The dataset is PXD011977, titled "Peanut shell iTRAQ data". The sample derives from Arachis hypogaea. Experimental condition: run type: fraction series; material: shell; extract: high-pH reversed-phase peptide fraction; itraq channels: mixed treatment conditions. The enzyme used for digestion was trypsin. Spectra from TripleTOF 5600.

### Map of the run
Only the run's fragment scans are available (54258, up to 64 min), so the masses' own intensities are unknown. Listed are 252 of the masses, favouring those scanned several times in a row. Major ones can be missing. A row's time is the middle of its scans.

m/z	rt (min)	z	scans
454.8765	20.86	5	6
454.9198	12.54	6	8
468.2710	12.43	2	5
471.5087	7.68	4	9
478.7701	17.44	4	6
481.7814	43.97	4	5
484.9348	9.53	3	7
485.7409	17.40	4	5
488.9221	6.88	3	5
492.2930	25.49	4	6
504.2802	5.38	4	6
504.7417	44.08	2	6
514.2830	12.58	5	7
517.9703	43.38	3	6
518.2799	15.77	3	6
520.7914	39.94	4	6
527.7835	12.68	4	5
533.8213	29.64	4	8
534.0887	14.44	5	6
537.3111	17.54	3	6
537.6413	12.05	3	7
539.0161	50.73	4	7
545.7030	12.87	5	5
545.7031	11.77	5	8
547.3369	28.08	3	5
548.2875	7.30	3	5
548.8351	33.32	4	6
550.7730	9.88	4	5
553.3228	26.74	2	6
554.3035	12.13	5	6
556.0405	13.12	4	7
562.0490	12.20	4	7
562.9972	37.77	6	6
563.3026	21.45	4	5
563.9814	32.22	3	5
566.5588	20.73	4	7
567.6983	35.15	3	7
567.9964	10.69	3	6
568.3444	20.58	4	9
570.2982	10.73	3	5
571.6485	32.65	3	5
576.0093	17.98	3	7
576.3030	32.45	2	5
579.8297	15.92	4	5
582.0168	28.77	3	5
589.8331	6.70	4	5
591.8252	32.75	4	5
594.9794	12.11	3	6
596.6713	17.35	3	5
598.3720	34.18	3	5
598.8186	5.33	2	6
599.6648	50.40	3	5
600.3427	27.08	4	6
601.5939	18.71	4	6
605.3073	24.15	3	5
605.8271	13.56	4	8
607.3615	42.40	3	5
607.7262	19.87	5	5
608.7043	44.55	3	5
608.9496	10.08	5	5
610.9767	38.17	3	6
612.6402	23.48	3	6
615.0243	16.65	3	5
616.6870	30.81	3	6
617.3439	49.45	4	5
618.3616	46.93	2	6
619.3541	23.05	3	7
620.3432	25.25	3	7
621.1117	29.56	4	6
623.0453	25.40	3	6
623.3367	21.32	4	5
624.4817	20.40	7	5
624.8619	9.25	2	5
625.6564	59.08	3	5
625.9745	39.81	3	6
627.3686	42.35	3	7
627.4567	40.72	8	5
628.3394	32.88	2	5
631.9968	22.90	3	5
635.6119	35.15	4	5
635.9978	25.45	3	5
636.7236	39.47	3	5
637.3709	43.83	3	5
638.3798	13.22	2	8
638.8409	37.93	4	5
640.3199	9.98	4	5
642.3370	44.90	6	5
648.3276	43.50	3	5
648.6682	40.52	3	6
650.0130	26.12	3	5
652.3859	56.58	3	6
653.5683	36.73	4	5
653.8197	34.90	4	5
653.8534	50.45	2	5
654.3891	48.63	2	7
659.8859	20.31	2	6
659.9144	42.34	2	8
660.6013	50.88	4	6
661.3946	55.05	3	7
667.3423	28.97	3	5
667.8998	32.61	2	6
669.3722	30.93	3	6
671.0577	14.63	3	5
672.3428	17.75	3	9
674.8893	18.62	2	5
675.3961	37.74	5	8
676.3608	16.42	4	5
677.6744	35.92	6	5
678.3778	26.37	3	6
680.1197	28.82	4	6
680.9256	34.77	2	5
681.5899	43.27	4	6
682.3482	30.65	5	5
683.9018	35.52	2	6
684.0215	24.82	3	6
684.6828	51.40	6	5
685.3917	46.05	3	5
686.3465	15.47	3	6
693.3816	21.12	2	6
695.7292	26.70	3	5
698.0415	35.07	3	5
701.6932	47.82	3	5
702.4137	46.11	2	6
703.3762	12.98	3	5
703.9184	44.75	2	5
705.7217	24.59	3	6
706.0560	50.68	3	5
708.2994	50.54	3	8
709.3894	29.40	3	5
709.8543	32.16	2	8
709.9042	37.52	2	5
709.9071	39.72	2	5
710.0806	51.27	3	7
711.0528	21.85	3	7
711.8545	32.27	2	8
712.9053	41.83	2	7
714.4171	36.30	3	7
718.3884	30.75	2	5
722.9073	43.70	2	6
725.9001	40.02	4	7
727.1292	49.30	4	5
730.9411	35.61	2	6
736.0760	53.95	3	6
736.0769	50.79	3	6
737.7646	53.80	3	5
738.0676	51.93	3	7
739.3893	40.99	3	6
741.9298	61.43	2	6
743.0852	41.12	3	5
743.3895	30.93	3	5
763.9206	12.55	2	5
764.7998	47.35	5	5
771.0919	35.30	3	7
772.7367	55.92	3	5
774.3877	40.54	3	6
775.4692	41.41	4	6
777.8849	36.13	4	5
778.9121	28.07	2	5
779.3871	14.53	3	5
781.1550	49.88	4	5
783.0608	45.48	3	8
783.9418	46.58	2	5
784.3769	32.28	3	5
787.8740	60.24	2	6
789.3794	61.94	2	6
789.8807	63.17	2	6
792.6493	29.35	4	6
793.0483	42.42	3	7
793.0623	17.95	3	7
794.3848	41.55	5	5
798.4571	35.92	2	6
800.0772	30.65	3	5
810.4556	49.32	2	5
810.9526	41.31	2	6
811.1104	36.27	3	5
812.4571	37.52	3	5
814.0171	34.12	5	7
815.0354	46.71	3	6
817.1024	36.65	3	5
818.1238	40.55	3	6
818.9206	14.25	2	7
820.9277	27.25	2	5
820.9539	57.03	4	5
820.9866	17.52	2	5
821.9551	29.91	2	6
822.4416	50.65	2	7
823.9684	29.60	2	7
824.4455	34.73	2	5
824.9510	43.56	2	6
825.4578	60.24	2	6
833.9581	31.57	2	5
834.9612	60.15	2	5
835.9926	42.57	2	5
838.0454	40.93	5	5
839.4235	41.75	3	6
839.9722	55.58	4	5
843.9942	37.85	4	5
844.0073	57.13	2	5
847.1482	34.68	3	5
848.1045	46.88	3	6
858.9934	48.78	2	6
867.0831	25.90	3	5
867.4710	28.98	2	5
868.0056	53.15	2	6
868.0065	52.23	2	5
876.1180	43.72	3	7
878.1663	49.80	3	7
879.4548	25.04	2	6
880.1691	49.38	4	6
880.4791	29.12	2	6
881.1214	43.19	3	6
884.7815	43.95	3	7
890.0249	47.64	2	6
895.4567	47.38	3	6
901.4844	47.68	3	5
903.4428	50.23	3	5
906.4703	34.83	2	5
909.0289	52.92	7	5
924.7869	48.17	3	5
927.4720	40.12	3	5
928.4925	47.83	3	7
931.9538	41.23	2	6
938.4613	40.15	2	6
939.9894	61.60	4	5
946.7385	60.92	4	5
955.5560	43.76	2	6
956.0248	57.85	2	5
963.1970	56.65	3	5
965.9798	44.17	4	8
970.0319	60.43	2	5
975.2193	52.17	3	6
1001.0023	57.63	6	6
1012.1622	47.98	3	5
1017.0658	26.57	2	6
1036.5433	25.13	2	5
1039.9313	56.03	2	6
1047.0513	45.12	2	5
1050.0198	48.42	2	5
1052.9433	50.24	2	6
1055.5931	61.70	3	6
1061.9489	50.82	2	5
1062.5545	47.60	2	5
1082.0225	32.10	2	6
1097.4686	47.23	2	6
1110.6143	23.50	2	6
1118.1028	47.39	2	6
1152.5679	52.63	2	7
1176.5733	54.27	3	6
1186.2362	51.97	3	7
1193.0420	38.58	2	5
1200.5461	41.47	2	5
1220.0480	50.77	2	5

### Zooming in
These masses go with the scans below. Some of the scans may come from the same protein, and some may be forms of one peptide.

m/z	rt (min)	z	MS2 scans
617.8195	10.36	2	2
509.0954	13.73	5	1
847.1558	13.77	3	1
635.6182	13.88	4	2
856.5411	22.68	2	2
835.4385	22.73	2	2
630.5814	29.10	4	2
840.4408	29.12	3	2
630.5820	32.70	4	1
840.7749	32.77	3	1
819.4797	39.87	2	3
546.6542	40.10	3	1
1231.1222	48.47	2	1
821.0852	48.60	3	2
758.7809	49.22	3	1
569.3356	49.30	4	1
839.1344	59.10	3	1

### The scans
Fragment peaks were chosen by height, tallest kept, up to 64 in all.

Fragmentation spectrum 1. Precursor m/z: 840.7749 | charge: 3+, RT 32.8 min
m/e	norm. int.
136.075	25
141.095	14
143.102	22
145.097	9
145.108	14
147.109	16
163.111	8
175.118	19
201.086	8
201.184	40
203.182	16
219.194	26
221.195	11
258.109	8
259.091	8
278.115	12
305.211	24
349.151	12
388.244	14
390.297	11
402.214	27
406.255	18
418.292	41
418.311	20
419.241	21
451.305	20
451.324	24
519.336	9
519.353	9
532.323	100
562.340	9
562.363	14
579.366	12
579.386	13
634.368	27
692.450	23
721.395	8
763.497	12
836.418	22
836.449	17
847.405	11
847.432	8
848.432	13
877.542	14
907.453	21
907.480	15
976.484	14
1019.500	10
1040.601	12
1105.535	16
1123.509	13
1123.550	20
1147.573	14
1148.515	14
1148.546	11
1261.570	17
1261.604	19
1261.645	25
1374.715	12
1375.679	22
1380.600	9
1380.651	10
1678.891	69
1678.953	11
Assigned peaks: 451.32 = y1 | 579.39 = y2 | 692.45 = y3 | 763.50 = y4 | 877.54 = y5 | 1040.60 = y6 | 406.26 = b1 | 519.34 = b2 | 634.37 = b3 | 721.40 = b4 | 836.42 = b5 | 907.48 = b6 | 1123.55 = b8 | 1380.65 = b11 | 562.34 = y2-NH3 | 976.48 = b7-H2O | 1105.54 = b8-H2O | 258.11 = internal AEG | 349.15 = internal YNA | 136.08 = imm(Y) | 305.21 = cleaved tag
Top candidate: (itraq8)-TIDSN(deam)ASEAEGVYNALQK(itraq8) as its M+1 isotope - highly likely, 90%
From: Uncharacterized protein (Ahy_A04g017076, A0A445D9V9)

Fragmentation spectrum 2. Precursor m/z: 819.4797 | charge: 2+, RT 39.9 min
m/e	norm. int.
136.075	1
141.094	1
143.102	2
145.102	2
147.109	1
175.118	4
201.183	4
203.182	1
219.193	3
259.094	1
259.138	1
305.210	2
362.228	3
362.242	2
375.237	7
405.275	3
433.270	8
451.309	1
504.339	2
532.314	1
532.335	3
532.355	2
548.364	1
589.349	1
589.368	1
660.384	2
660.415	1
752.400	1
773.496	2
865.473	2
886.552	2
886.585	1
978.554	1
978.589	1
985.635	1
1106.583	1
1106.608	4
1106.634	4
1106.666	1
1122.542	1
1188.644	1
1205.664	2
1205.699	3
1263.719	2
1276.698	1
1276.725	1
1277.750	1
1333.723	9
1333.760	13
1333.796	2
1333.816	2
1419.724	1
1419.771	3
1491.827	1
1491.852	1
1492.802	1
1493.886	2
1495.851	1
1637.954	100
Assigned peaks: 175.12 = y1 | 375.24 = y3 | 752.40 = y6 | 865.47 = y7 | 978.55 = y8 | 1106.61 = y10 | 1205.70 = y11 | 1276.73 = y12 | 362.23 = b1 | 433.27 = b2 | 532.34 = b3 | 589.37 = b4 | 773.50 = b6 | 886.55 = b7 | 985.64 = b8 | 1263.72 = b10 | 1188.64 = y11-NH3 | 405.28 = a2 | 504.34 = a3 | 1637.95 = parent | 136.08 = imm(Y) | 305.21 = cleaved tag
Top candidate: (itraq8)-GAVGALLVYDISR - more likely than not, 70% / (itraq8)-GAVGALLVYDVTR - less likely, 20%
Another sequence also explains some of the peaks.

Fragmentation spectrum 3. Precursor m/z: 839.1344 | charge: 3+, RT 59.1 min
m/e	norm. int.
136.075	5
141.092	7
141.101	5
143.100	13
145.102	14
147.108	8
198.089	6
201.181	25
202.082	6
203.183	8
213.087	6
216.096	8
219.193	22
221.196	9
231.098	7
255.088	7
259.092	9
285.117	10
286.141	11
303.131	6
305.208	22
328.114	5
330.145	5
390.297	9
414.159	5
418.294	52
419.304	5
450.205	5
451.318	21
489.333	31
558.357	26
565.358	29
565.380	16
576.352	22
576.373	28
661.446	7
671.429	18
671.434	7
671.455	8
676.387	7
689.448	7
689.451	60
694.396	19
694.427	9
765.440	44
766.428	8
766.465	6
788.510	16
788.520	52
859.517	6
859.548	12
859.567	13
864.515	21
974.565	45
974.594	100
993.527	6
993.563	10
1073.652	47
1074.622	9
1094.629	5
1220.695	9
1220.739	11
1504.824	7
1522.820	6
Assigned peaks: 451.32 = y1 | 565.36 = y2 | 694.40 = y3 | 765.44 = y4 | 864.52 = y5 | 993.56 = y6 | 418.29 = b1 | 489.33 = b2 | 576.37 = b3 | 689.45 = b4 | 788.52 = b5 | 859.55 = b6 | 974.59 = b7 | 1073.65 = b8 | 1220.74 = b9 | 1522.82 = b12 | 676.39 = y3-H2O | 558.36 = b3-H2O | 671.43 = b4-H2O | 1504.82 = b12-H2O | 390.30 = a1 | 202.08 = internal SN | 213.09 = internal TE-H2O | 231.10 = internal TE | 285.12 = internal SNT-H2O | 286.14 = internal VAD | 303.13 = internal SNT
Top candidate: (itraq8)-IASLVADVFSNTEVAENK(itraq8) - almost certain, 99%
From: NAD(P)-binding domain-containing protein (Ahy_B03g068348, A0A445A9P7)

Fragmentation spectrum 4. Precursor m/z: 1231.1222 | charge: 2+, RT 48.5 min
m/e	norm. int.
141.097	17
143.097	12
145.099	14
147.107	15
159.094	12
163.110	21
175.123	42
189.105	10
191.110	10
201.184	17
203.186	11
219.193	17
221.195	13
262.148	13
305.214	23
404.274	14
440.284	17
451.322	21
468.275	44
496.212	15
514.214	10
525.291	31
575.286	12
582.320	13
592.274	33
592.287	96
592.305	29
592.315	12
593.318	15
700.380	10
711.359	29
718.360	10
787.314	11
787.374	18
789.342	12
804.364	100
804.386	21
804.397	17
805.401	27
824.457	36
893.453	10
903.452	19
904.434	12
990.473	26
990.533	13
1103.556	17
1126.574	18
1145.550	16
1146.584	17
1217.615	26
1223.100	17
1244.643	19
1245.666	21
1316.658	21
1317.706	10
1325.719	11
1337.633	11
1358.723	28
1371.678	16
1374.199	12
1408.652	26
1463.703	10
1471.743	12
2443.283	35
Assigned peaks: 592.29 = y5 | 804.36 = y7 | 990.47 = y9 | 1103.56 = y10 | 1217.62 = y11 | 1316.66 = y12 | 1463.70 = y13 | 468.28 = b1 | 525.29 = b2 | 582.32 = b3 | 711.36 = b4 | 824.46 = b5 | 1244.64 = b9 | 893.45 = b6-H2O | 440.28 = a1 | 159.09 = imm(W) | 305.21 = cleaved tag
Top candidate: (itraq8)-YGGELSSFVNLSVPDGSSWR - almost certain, 99%
From: TF-B3 domain-containing protein (Ahy_B03g068179, A0A445A994)

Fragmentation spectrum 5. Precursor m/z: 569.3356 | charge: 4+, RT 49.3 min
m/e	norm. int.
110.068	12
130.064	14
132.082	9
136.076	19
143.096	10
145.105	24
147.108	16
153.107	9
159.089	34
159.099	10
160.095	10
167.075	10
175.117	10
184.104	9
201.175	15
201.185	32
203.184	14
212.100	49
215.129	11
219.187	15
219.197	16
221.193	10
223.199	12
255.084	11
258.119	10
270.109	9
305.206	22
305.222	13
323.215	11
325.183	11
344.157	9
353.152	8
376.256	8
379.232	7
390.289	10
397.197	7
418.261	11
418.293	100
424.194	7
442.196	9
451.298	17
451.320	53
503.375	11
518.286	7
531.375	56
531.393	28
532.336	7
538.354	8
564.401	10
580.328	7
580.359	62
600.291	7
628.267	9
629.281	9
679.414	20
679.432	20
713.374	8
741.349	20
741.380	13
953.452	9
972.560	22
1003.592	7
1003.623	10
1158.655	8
Assigned peaks: 451.32 = y1 | 580.36 = y2 | 679.43 = y3 | 1003.62 = y6 | 418.29 = b1 | 531.38 = b2 | 972.56 = b7 | 1158.66 = b8 | 270.11 = internal PN(deam)G | 442.20 = internal PN(deam)GTA | 159.09 = imm(W)
Top candidate: (itraq8)-ILPN(deam)GTAWIPNLVEK(itraq8) - highly likely, 90%
From: Translocase of chloroplast (Ahy_B06g084847, A0A444YSW5)

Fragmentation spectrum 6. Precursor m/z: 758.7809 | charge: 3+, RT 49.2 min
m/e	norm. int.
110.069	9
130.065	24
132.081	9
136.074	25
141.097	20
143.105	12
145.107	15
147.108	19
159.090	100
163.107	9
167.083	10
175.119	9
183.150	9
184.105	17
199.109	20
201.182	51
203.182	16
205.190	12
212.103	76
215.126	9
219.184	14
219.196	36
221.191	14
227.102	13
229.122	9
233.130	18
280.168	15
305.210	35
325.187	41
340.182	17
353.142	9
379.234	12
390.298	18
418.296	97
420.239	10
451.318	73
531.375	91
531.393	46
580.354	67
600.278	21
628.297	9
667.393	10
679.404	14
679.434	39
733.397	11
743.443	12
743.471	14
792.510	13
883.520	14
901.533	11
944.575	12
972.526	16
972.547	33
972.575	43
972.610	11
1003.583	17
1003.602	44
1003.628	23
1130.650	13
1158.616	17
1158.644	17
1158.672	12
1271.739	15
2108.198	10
Same neutral mass as scan 5, in a different charge state and at about the same time. The peaks in common include that scan's b1, b2, b7, b8, y1, y2, y3 and y6.
Assigned peaks: 451.32 = y1 | 580.35 = y2 | 679.43 = y3 | 792.51 = y4 | 1003.60 = y6 | 418.30 = b1 | 531.38 = b2 | 743.47 = b4 | 901.53 = b6 | 972.58 = b7 | 1158.64 = b8 | 1271.74 = b9 | 883.52 = b6-H2O | 390.30 = a1 | 944.58 = a7 | 1130.65 = a8 | 212.10 = internal PN | 325.19 = internal IPN | 159.09 = imm(W) | 305.21 = cleaved tag
Top candidate: (itraq8)-ILPN(deam)GTAWIPNLVEK(itraq8) - almost certain, 98%
From: Translocase of chloroplast (Ahy_B06g084847, A0A444YSW5)

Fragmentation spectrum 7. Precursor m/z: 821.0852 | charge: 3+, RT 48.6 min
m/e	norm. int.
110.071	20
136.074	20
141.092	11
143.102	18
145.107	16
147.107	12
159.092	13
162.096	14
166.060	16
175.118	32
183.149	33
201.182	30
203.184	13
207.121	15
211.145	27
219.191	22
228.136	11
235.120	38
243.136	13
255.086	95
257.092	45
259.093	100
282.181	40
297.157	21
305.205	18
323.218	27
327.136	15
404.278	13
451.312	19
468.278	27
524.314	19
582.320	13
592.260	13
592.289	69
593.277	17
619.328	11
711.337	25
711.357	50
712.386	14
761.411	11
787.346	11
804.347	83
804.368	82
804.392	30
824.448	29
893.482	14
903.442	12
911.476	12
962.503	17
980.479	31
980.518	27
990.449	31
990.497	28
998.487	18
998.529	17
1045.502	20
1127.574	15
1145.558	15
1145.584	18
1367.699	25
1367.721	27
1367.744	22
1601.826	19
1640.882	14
The same neutral mass as scan 4, in a different charge state and at about the same time. Recurring here: scan 4's b1, b3, b4, b5, y5 and y7.
Assigned peaks: 175.12 = y1 | 592.29 = y5 | 804.37 = y7 | 903.44 = y8 | 990.45 = y9 | 468.28 = b1 | 582.32 = b3 | 711.36 = b4 | 824.45 = b5 | 911.48 = b6 | 998.53 = b7 | 1145.58 = b8 | 787.35 = y7-NH3 | 893.48 = b6-H2O | 980.52 = b7-H2O | 1127.57 = b8-H2O | 136.07 = imm(Y) | 159.09 = imm(W)
Top candidate: (itraq8)-YGGELSSFVNLSVPDGSSWR - almost certain, 99%
From: TF-B3 domain-containing protein (Ahy_B03g068179, A0A445A994)

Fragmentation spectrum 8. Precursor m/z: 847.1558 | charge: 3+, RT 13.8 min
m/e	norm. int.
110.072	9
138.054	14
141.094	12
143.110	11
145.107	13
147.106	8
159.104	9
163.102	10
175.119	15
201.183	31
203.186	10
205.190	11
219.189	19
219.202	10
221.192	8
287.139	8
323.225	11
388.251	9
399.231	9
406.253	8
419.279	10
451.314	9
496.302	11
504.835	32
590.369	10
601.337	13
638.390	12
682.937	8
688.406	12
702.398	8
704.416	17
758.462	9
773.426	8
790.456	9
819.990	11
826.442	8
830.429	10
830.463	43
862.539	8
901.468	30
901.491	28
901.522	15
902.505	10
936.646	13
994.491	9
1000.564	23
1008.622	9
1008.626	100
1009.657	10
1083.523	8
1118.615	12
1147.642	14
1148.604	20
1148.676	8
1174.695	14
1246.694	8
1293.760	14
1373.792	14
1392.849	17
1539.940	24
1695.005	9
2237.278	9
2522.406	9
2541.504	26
Assigned peaks: 175.12 = y1 | 601.34 = y6 | 702.40 = y7 | 773.43 = y8 | 830.46 = y9 | 901.49 = y10 | 1000.56 = y11 | 1147.64 = y12 | 1246.69 = y13 | 1008.63 = b3 | 1293.76 = b6 | 1392.85 = b7 | 1539.94 = b8 | 819.99 = b9^2+ | 399.23 = y4-NH3 | 496.30 = b3-NH3^2+ | 1174.70 = b5-H2O | 638.39 = b6-H2O^2+ | 688.41 = b7-NH3^2+ | 287.14 = internal TGQ
Top candidate: (itraq8)-RK(itraq8)DPSTVFVAGATGQAGIR - almost certain, 99%
From: NAD(P)-binding domain-containing protein (Ahy_B03g068348, A0A445A9P7)

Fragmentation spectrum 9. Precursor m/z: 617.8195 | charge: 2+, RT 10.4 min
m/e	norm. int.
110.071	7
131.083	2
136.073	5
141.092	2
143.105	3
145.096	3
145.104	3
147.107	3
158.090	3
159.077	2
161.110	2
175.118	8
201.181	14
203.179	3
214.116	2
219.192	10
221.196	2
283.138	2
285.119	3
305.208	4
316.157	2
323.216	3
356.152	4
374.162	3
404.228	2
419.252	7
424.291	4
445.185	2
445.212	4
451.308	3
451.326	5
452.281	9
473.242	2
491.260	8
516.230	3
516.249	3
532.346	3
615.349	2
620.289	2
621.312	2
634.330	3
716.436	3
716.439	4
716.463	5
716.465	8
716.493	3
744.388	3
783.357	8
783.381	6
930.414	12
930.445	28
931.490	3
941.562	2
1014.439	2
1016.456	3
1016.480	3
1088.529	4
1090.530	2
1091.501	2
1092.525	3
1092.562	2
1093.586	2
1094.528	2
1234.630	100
Assigned peaks: 175.12 = y1 | 404.23 = y4 | 491.26 = y5 | 620.29 = y6 | 783.36 = y7 | 452.28 = b1 | 615.35 = b2 | 744.39 = b3 | 158.09 = y1-NH3 | 316.16 = y3-NH3 | 473.24 = y5-H2O | 424.29 = a1 | 136.07 = imm(Y)
Top candidate: (itraq8)-FYESASAR - almost certain, 99%
From: TF-B3 domain-containing protein (Ahy_B03g068179, A0A445A994)

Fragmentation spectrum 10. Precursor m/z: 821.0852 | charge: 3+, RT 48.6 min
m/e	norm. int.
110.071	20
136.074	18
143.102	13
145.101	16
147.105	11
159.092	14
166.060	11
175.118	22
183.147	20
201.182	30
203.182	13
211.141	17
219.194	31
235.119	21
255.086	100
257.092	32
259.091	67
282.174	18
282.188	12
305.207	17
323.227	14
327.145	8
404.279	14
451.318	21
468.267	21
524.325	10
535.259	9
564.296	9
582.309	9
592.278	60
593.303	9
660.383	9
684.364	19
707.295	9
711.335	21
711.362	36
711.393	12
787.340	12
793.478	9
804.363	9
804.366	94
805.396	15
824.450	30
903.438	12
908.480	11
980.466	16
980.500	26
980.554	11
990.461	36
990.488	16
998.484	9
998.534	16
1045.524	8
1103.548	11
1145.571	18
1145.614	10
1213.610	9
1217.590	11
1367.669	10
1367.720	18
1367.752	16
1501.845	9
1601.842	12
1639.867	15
Same precursor as scan 7 and at about the same time. Recurring here: scan 7's b4, b5, b8, y1, y5, y7, y8 and y9.
Assigned peaks: 175.12 = y1 | 535.26 = y4 | 592.28 = y5 | 804.36 = y7 | 903.44 = y8 | 990.46 = y9 | 1103.55 = y10 | 1217.59 = y11 | 468.27 = b1 | 582.31 = b3 | 711.36 = b4 | 824.45 = b5 | 1145.57 = b8 | 787.34 = y7-NH3 | 980.50 = b7-H2O | 1639.87 = b13-H2O | 136.07 = imm(Y) | 159.09 = imm(W)
Top candidate: (itraq8)-YGGELSSFVNLSVPDGSSWR - almost certain, 99%
From: TF-B3 domain-containing protein (Ahy_B03g068179, A0A445A994)

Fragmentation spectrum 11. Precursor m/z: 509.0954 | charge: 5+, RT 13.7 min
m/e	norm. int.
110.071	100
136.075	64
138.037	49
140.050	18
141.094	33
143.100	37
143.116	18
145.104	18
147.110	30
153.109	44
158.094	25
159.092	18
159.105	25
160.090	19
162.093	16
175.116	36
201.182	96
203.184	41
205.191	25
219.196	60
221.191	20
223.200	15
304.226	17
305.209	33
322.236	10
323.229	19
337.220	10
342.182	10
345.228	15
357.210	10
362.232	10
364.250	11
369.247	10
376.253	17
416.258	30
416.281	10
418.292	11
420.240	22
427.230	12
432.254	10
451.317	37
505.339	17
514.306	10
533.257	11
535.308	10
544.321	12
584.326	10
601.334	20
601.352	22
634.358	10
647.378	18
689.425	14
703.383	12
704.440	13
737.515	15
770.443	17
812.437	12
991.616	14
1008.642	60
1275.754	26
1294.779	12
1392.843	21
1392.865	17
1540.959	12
Assigned peaks: 175.12 = y1 | 345.23 = y3 | 416.26 = y4 | 544.32 = y5 | 601.33 = y6 | 1008.64 = b3 | 647.38 = b6^2+ | 1392.84 = b7 | 770.44 = b8^2+ | 158.09 = y1-NH3 | 584.33 = y6-NH3 | 812.44 = y9-H2O | 991.62 = b3-NH3 | 1275.75 = b6-H2O | 305.21 = cleaved tag
Top candidate: (itraq8)-RK(itraq8)DPSTVFVAGATGQAGIR as its M+2 isotope - almost certain, 99%
From: NAD(P)-binding domain-containing protein (Ahy_B03g068348, A0A445A9P7)

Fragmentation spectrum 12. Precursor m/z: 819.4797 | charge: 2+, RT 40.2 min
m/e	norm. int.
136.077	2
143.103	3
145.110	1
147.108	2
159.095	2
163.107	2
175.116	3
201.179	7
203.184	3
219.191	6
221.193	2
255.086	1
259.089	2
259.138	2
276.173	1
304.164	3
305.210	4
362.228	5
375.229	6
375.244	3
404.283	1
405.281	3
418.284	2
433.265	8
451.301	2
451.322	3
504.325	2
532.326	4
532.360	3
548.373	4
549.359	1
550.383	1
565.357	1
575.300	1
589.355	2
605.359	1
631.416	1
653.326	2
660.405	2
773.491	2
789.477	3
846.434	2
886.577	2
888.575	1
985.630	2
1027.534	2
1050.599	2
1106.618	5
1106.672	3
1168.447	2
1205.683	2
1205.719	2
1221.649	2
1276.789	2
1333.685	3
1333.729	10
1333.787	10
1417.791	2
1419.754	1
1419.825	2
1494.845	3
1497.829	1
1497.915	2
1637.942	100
Assigned peaks: 175.12 = y1 | 375.23 = y3 | 653.33 = y5 | 1106.62 = y10 | 1205.68 = y11 | 362.23 = b1 | 433.27 = b2 | 589.36 = b4 | 660.41 = b5 | 773.49 = b6 | 886.58 = b7 | 985.63 = b8 | 405.28 = a2 | 1637.94 = parent | 136.08 = imm(Y) | 305.21 = cleaved tag
Top candidate: (itraq8)-GAVGALLVYDISR - more likely than not, 70% / (itraq8)-GAVGALLVYDVTR - less likely, 20%
Another sequence also explains some of the peaks.

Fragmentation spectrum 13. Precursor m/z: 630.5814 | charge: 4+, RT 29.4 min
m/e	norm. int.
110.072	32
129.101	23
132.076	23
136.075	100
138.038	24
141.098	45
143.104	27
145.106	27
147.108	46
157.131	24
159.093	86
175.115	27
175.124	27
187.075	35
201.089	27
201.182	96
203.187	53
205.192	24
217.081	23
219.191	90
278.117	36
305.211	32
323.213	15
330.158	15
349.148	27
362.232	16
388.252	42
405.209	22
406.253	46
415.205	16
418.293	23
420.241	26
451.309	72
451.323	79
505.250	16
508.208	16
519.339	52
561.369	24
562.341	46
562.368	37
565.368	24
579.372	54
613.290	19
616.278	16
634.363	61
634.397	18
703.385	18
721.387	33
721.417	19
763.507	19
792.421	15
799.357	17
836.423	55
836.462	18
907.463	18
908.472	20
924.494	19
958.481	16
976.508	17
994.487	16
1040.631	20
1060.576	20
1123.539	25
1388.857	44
Assigned peaks: 451.32 = y1 | 579.37 = y2 | 763.51 = y4 | 406.25 = b1 | 519.34 = b2 | 634.36 = b3 | 721.42 = b4 | 836.42 = b5 | 907.46 = b6 | 994.49 = b7 | 1123.54 = b8 | 562.34 = y2-NH3 | 703.39 = b4-H2O | 976.51 = b7-H2O | 349.15 = internal YNA | 136.08 = imm(Y) | 305.21 = cleaved tag | 908.47 = b6 13C
Top candidate: (itraq8)-TIDSN(deam)ASEAEGVYNALQK(itraq8) - almost certain, 99%
From: Uncharacterized protein (Ahy_A04g017076, A0A445D9V9)

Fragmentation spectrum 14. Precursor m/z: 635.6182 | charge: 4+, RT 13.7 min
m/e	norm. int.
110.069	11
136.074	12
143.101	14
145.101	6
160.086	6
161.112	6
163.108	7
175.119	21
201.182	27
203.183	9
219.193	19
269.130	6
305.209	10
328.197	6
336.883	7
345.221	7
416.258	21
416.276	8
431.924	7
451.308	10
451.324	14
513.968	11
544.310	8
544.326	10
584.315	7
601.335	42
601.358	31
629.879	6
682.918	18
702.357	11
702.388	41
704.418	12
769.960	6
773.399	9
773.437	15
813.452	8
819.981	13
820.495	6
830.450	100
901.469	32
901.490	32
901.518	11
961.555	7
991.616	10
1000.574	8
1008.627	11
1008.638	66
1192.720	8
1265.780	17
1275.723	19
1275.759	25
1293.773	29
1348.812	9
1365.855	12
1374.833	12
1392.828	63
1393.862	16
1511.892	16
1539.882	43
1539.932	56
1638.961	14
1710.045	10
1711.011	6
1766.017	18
Same neutral mass as scan 8, at another charge and at about the same time. Recurring here: scan 8's b8, b9^2+, y1, y6, y7, y8, y9 and y10.
Assigned peaks: 175.12 = y1 | 345.22 = y3 | 416.26 = y4 | 544.33 = y5 | 601.34 = y6 | 702.39 = y7 | 773.44 = y8 | 830.45 = y9 | 901.49 = y10 | 1008.64 = b3 | 336.88 = b3^3+ | 1192.72 = b5 | 1293.77 = b6 | 431.92 = b6^3+ | 1392.83 = b7 | 1539.93 = b8 | 513.97 = b8^3+ | 1638.96 = b9 | 819.98 = b9^2+ | 1710.05 = b10 | 328.20 = y3-NH3 | 584.32 = y6-NH3 | 991.62 = b3-NH3 | 1275.76 = b6-H2O | 1374.83 = b7-H2O | 961.56 = b13-NH3^2+ | 1265.78 = a6 | 305.21 = cleaved tag
Top candidate: (itraq8)-RK(itraq8)DPSTVFVAGATGQAGIR - almost certain, 99%
From: NAD(P)-binding domain-containing protein (Ahy_B03g068348, A0A445A9P7)

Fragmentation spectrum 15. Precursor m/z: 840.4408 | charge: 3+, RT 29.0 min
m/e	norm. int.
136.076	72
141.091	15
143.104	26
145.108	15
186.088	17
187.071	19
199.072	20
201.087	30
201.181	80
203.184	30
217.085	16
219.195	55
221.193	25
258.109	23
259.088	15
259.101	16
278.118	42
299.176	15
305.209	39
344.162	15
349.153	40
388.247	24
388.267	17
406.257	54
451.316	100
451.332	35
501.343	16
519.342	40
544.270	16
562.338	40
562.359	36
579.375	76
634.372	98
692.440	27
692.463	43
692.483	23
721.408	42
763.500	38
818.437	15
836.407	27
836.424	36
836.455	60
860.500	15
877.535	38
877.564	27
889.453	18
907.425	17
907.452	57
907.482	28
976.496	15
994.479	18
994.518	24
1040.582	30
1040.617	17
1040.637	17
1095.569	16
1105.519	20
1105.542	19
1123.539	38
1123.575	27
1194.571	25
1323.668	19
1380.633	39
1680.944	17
The same neutral mass as scan 13, in a different charge state and at about the same time. The peaks in common include scan 13's b3, b4, b5, b6, b8, y1, y2 and y4.
Assigned peaks: 451.32 = y1 | 579.38 = y2 | 692.46 = y3 | 763.50 = y4 | 877.54 = y5 | 1040.62 = y6 | 406.26 = b1 | 519.34 = b2 | 634.37 = b3 | 721.41 = b4 | 836.42 = b5 | 907.48 = b6 | 994.52 = b7 | 1123.54 = b8 | 1194.57 = b9 | 1380.63 = b11 | 562.36 = y2-NH3 | 860.50 = y5-NH3 | 501.34 = b2-H2O | 889.45 = b6-H2O | 976.50 = b7-H2O | 1105.54 = b8-H2O | 186.09 = internal NA | 187.07 = internal N(deam)A | 201.09 = internal EA | 258.11 = internal AEG | 136.08 = imm(Y) | 305.21 = cleaved tag
Top candidate: (itraq8)-TIDSN(deam)ASEAEGVYNALQK(itraq8) - almost certain, 99%
From: Uncharacterized protein (Ahy_A04g017076, A0A445D9V9)

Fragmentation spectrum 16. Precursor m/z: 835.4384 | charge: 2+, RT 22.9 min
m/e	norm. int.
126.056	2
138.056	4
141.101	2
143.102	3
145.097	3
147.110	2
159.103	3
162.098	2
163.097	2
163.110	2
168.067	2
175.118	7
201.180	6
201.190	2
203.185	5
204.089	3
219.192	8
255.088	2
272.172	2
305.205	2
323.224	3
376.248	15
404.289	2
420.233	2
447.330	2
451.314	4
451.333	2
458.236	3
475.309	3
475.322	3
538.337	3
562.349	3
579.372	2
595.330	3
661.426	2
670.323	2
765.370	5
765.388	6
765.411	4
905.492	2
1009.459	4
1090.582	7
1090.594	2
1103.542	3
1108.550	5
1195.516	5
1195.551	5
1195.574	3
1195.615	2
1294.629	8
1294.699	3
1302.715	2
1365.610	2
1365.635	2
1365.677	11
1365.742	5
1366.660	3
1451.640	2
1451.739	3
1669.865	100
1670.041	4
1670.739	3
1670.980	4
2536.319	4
Assigned peaks: 175.12 = y1 | 765.39 = y7 | 1009.46 = y9 | 1195.55 = y11 | 1294.63 = y12 | 376.25 = b1 | 475.32 = b2 | 562.35 = b3 | 661.43 = b4 | 905.49 = b6 | 447.33 = a2 | 1669.87 = parent
Top candidate: (itraq8)-AVSVEDATAFAER - almost certain, 99%
From: Ras-related protein RABA1f (Ahy_A03g011489, A0A444ZWG8)

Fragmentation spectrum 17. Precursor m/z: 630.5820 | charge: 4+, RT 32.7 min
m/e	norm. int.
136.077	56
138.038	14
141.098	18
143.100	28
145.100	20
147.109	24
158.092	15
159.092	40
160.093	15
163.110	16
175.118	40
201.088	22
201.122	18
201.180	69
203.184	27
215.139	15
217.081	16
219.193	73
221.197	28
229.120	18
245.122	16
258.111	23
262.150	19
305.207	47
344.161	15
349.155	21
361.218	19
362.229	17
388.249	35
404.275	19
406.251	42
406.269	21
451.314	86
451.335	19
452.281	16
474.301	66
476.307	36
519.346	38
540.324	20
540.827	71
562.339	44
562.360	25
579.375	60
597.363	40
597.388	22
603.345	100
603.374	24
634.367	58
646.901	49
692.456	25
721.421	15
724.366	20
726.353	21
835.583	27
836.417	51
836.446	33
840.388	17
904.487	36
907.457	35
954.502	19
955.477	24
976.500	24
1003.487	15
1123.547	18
The same neutral mass as scan 15, at another charge, but 4 min later. Recurring here: scan 15's b1, b2, b3, b5, b8, y1, y2 and y3.
Assigned peaks: 451.31 = y1 | 579.38 = y2 | 692.46 = y3 | 406.25 = b1 | 519.35 = b2 | 634.37 = b3 | 836.42 = b5 | 907.46 = b6 | 1123.55 = b8 | 562.36 = y2-NH3 | 976.50 = b7-H2O | 136.08 = imm(Y)
Top candidate: (itraq8)-TIDSN(deam)ASEAEGVYNALQK(itraq8) - highly likely, 90%
From: Uncharacterized protein (Ahy_A04g017076, A0A445D9V9)

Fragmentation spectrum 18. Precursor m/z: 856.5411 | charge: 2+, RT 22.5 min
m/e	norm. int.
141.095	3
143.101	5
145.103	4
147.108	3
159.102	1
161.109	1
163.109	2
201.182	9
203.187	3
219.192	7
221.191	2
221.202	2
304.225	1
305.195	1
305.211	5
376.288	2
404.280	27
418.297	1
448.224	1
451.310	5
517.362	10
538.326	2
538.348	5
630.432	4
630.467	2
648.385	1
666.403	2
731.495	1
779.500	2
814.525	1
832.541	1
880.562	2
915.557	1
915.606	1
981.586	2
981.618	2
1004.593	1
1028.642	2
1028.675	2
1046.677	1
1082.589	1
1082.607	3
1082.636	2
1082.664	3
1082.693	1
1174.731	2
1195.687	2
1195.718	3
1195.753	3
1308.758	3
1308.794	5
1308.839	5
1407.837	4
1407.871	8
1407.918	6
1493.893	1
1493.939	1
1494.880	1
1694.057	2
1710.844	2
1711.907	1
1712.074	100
Assigned peaks: 451.31 = y1 | 538.35 = y2 | 666.40 = y3 | 779.50 = y4 | 981.59 = y6 | 1082.64 = y7 | 1195.72 = y8 | 1308.79 = y9 | 404.28 = b1 | 517.36 = b2 | 731.50 = b4 | 832.54 = b5 | 1046.68 = b7 | 1174.73 = b8 | 814.53 = b5-H2O | 1028.68 = b7-H2O | 376.29 = a1 | 1712.07 = parent | 305.21 = cleaved tag
Top candidate: (itraq8)-VILTTTLQSK(itraq8) - almost certain, 99%
From: TF-B3 domain-containing protein (Ahy_B03g068179, A0A445A994)

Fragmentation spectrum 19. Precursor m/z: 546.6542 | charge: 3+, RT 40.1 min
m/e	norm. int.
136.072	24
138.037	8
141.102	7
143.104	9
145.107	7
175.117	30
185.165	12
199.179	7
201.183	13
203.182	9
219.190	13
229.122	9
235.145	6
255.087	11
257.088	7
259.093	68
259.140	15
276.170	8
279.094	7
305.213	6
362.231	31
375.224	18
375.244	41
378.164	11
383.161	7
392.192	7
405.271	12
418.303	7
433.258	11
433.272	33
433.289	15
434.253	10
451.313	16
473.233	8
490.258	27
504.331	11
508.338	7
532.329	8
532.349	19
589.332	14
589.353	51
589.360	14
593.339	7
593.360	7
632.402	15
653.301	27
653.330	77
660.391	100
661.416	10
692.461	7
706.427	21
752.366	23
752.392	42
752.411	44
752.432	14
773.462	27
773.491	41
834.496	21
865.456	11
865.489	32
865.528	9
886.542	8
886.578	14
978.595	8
Assigned peaks: 175.12 = y1 | 490.26 = y4 | 653.33 = y5 | 752.39 = y6 | 865.49 = y7 | 362.23 = b1 | 433.27 = b2 | 532.35 = b3 | 589.36 = b4 | 660.39 = b5 | 773.49 = b6 | 886.58 = b7 | 473.23 = y4-NH3 | 405.27 = a2 | 632.40 = a5 | 378.16 = internal VYD | 305.21 = cleaved tag
Top candidate: (itraq8)-GAVGALLVYDISR - about even, 50% / (itraq8)-GAVGALLVYDVTR - about even, 40%
Another sequence also explains some of the peaks.

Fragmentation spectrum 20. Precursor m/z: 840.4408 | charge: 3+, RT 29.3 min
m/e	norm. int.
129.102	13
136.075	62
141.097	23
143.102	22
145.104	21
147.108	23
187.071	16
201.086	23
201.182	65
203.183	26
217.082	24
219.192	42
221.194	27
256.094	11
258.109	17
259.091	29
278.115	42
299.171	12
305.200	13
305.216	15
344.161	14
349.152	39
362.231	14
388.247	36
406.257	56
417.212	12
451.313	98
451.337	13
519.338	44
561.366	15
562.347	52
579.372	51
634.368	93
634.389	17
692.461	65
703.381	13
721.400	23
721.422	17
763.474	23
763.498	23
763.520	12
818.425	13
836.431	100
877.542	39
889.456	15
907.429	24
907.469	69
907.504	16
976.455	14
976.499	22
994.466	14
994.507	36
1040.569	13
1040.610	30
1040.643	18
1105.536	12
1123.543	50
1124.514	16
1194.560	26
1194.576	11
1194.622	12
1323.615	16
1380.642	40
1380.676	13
The same precursor as scan 15 and at about the same time. The peaks in common include that scan's b9, b11, y1, y2, y3, y4, y5 and y6.
Assigned peaks: 451.31 = y1 | 579.37 = y2 | 692.46 = y3 | 763.50 = y4 | 877.54 = y5 | 1040.61 = y6 | 406.26 = b1 | 519.34 = b2 | 634.37 = b3 | 721.40 = b4 | 836.43 = b5 | 907.47 = b6 | 994.51 = b7 | 1123.54 = b8 | 1194.58 = b9 | 1323.62 = b10 | 1380.64 = b11 | 561.37 = y2-H2O | 562.35 = y2-NH3 | 703.38 = b4-H2O | 818.43 = b5-H2O | 889.46 = b6-H2O | 976.50 = b7-H2O | 1105.54 = b8-H2O | 187.07 = internal N(deam)A | 201.09 = internal EA | 217.08 = internal SE | 258.11 = internal AEG | 278.12 = internal YN | 299.17 = internal NAL | 349.15 = internal YNA | 136.08 = imm(Y)
Top candidate: (itraq8)-TIDSN(deam)ASEAEGVYNALQK(itraq8) - almost certain, 99%
From: Uncharacterized protein (Ahy_A04g017076, A0A445D9V9)

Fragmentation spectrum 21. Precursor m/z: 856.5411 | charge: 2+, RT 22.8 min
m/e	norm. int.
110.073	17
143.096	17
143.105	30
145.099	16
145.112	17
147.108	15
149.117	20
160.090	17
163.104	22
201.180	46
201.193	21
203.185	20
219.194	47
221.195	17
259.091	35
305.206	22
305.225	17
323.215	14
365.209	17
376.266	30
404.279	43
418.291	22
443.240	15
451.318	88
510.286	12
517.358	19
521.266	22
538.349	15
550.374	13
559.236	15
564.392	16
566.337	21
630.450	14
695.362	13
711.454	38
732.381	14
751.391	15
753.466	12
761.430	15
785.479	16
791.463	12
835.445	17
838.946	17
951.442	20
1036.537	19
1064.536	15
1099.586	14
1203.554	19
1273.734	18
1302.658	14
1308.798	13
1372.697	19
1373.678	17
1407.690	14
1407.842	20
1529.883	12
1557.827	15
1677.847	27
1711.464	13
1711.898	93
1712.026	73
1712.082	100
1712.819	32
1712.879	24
The same precursor as scan 18 and at about the same time. Recurring here: scan 18's b1, b2, y1, y2 and y9.
Assigned peaks: 451.32 = y1 | 538.35 = y2 | 1308.80 = y9 | 404.28 = b1 | 517.36 = b2 | 630.45 = b3 | 1712.08 = parent
Top candidate: (itraq8)-VILTTTLQSK(itraq8) - highly likely, 90%
From: TF-B3 domain-containing protein (Ahy_B03g068179, A0A445A994)

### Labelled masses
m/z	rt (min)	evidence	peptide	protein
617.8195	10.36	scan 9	(itraq8)-FYESASAR	TF-B3 domain-containing protein (A0A445A994)
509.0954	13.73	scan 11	(itraq8)-RK(itraq8)DPSTVFVAGATGQAGIR as its M+2 isotope	NAD(P)-binding domain-containing protein (A0A445A9P7)
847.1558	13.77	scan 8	(itraq8)-RK(itraq8)DPSTVFVAGATGQAGIR	NAD(P)-binding domain-containing protein (A0A445A9P7)
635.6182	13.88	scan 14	(itraq8)-RK(itraq8)DPSTVFVAGATGQAGIR	NAD(P)-binding domain-containing protein (A0A445A9P7)
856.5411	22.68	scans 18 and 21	(itraq8)-VILTTTLQSK(itraq8)	TF-B3 domain-containing protein (A0A445A994)
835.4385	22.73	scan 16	(itraq8)-AVSVEDATAFAER	Ras-related protein RABA1f (A0A444ZWG8)
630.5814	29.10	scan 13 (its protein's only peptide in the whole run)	(itraq8)-TIDSN(deam)ASEAEGVYNALQK(itraq8)	Uncharacterized protein (A0A445D9V9) (rests on one peptide)
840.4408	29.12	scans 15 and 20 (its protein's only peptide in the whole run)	(itraq8)-TIDSN(deam)ASEAEGVYNALQK(itraq8)	Uncharacterized protein (A0A445D9V9) (rests on one peptide)
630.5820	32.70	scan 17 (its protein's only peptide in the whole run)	(itraq8)-TIDSN(deam)ASEAEGVYNALQK(itraq8)	Uncharacterized protein (A0A445D9V9) (rests on one peptide)
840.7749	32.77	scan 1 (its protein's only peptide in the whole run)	(itraq8)-TIDSN(deam)ASEAEGVYNALQK(itraq8) as its M+1 isotope	Uncharacterized protein (A0A445D9V9) (rests on one peptide)
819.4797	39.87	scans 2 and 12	(itraq8)-GAVGALLVYDISR (uncertain)	-
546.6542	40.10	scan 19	(itraq8)-GAVGALLVYDISR (only a guess)	-
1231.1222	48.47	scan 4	(itraq8)-YGGELSSFVNLSVPDGSSWR	TF-B3 domain-containing protein (A0A445A994)
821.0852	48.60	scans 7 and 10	(itraq8)-YGGELSSFVNLSVPDGSSWR	TF-B3 domain-containing protein (A0A445A994)
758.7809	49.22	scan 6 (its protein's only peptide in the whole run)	(itraq8)-ILPN(deam)GTAWIPNLVEK(itraq8)	Translocase of chloroplast (A0A444YSW5) (rests on one peptide)
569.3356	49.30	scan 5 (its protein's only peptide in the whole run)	(itraq8)-ILPN(deam)GTAWIPNLVEK(itraq8)	Translocase of chloroplast (A0A444YSW5) (rests on one peptide)
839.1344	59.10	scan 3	(itraq8)-IASLVADVFSNTEVAENK(itraq8)	NAD(P)-binding domain-containing protein (A0A445A9P7)

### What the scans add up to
- Scans 3, 8, 11 and 14: 2 peptides of NAD(P)-binding domain-containing protein (Ahy_B03g068348, A0A445A9P7). These scans cover residues 100-118 and 309-326 of its 522 residues.
- Scans 4, 7, 9, 10, 18 and 21: 3 peptides of TF-B3 domain-containing protein (Ahy_B03g068179, A0A445A994). These scans cover residues 9-18, 30-49 and 228-235 of its 393 residues.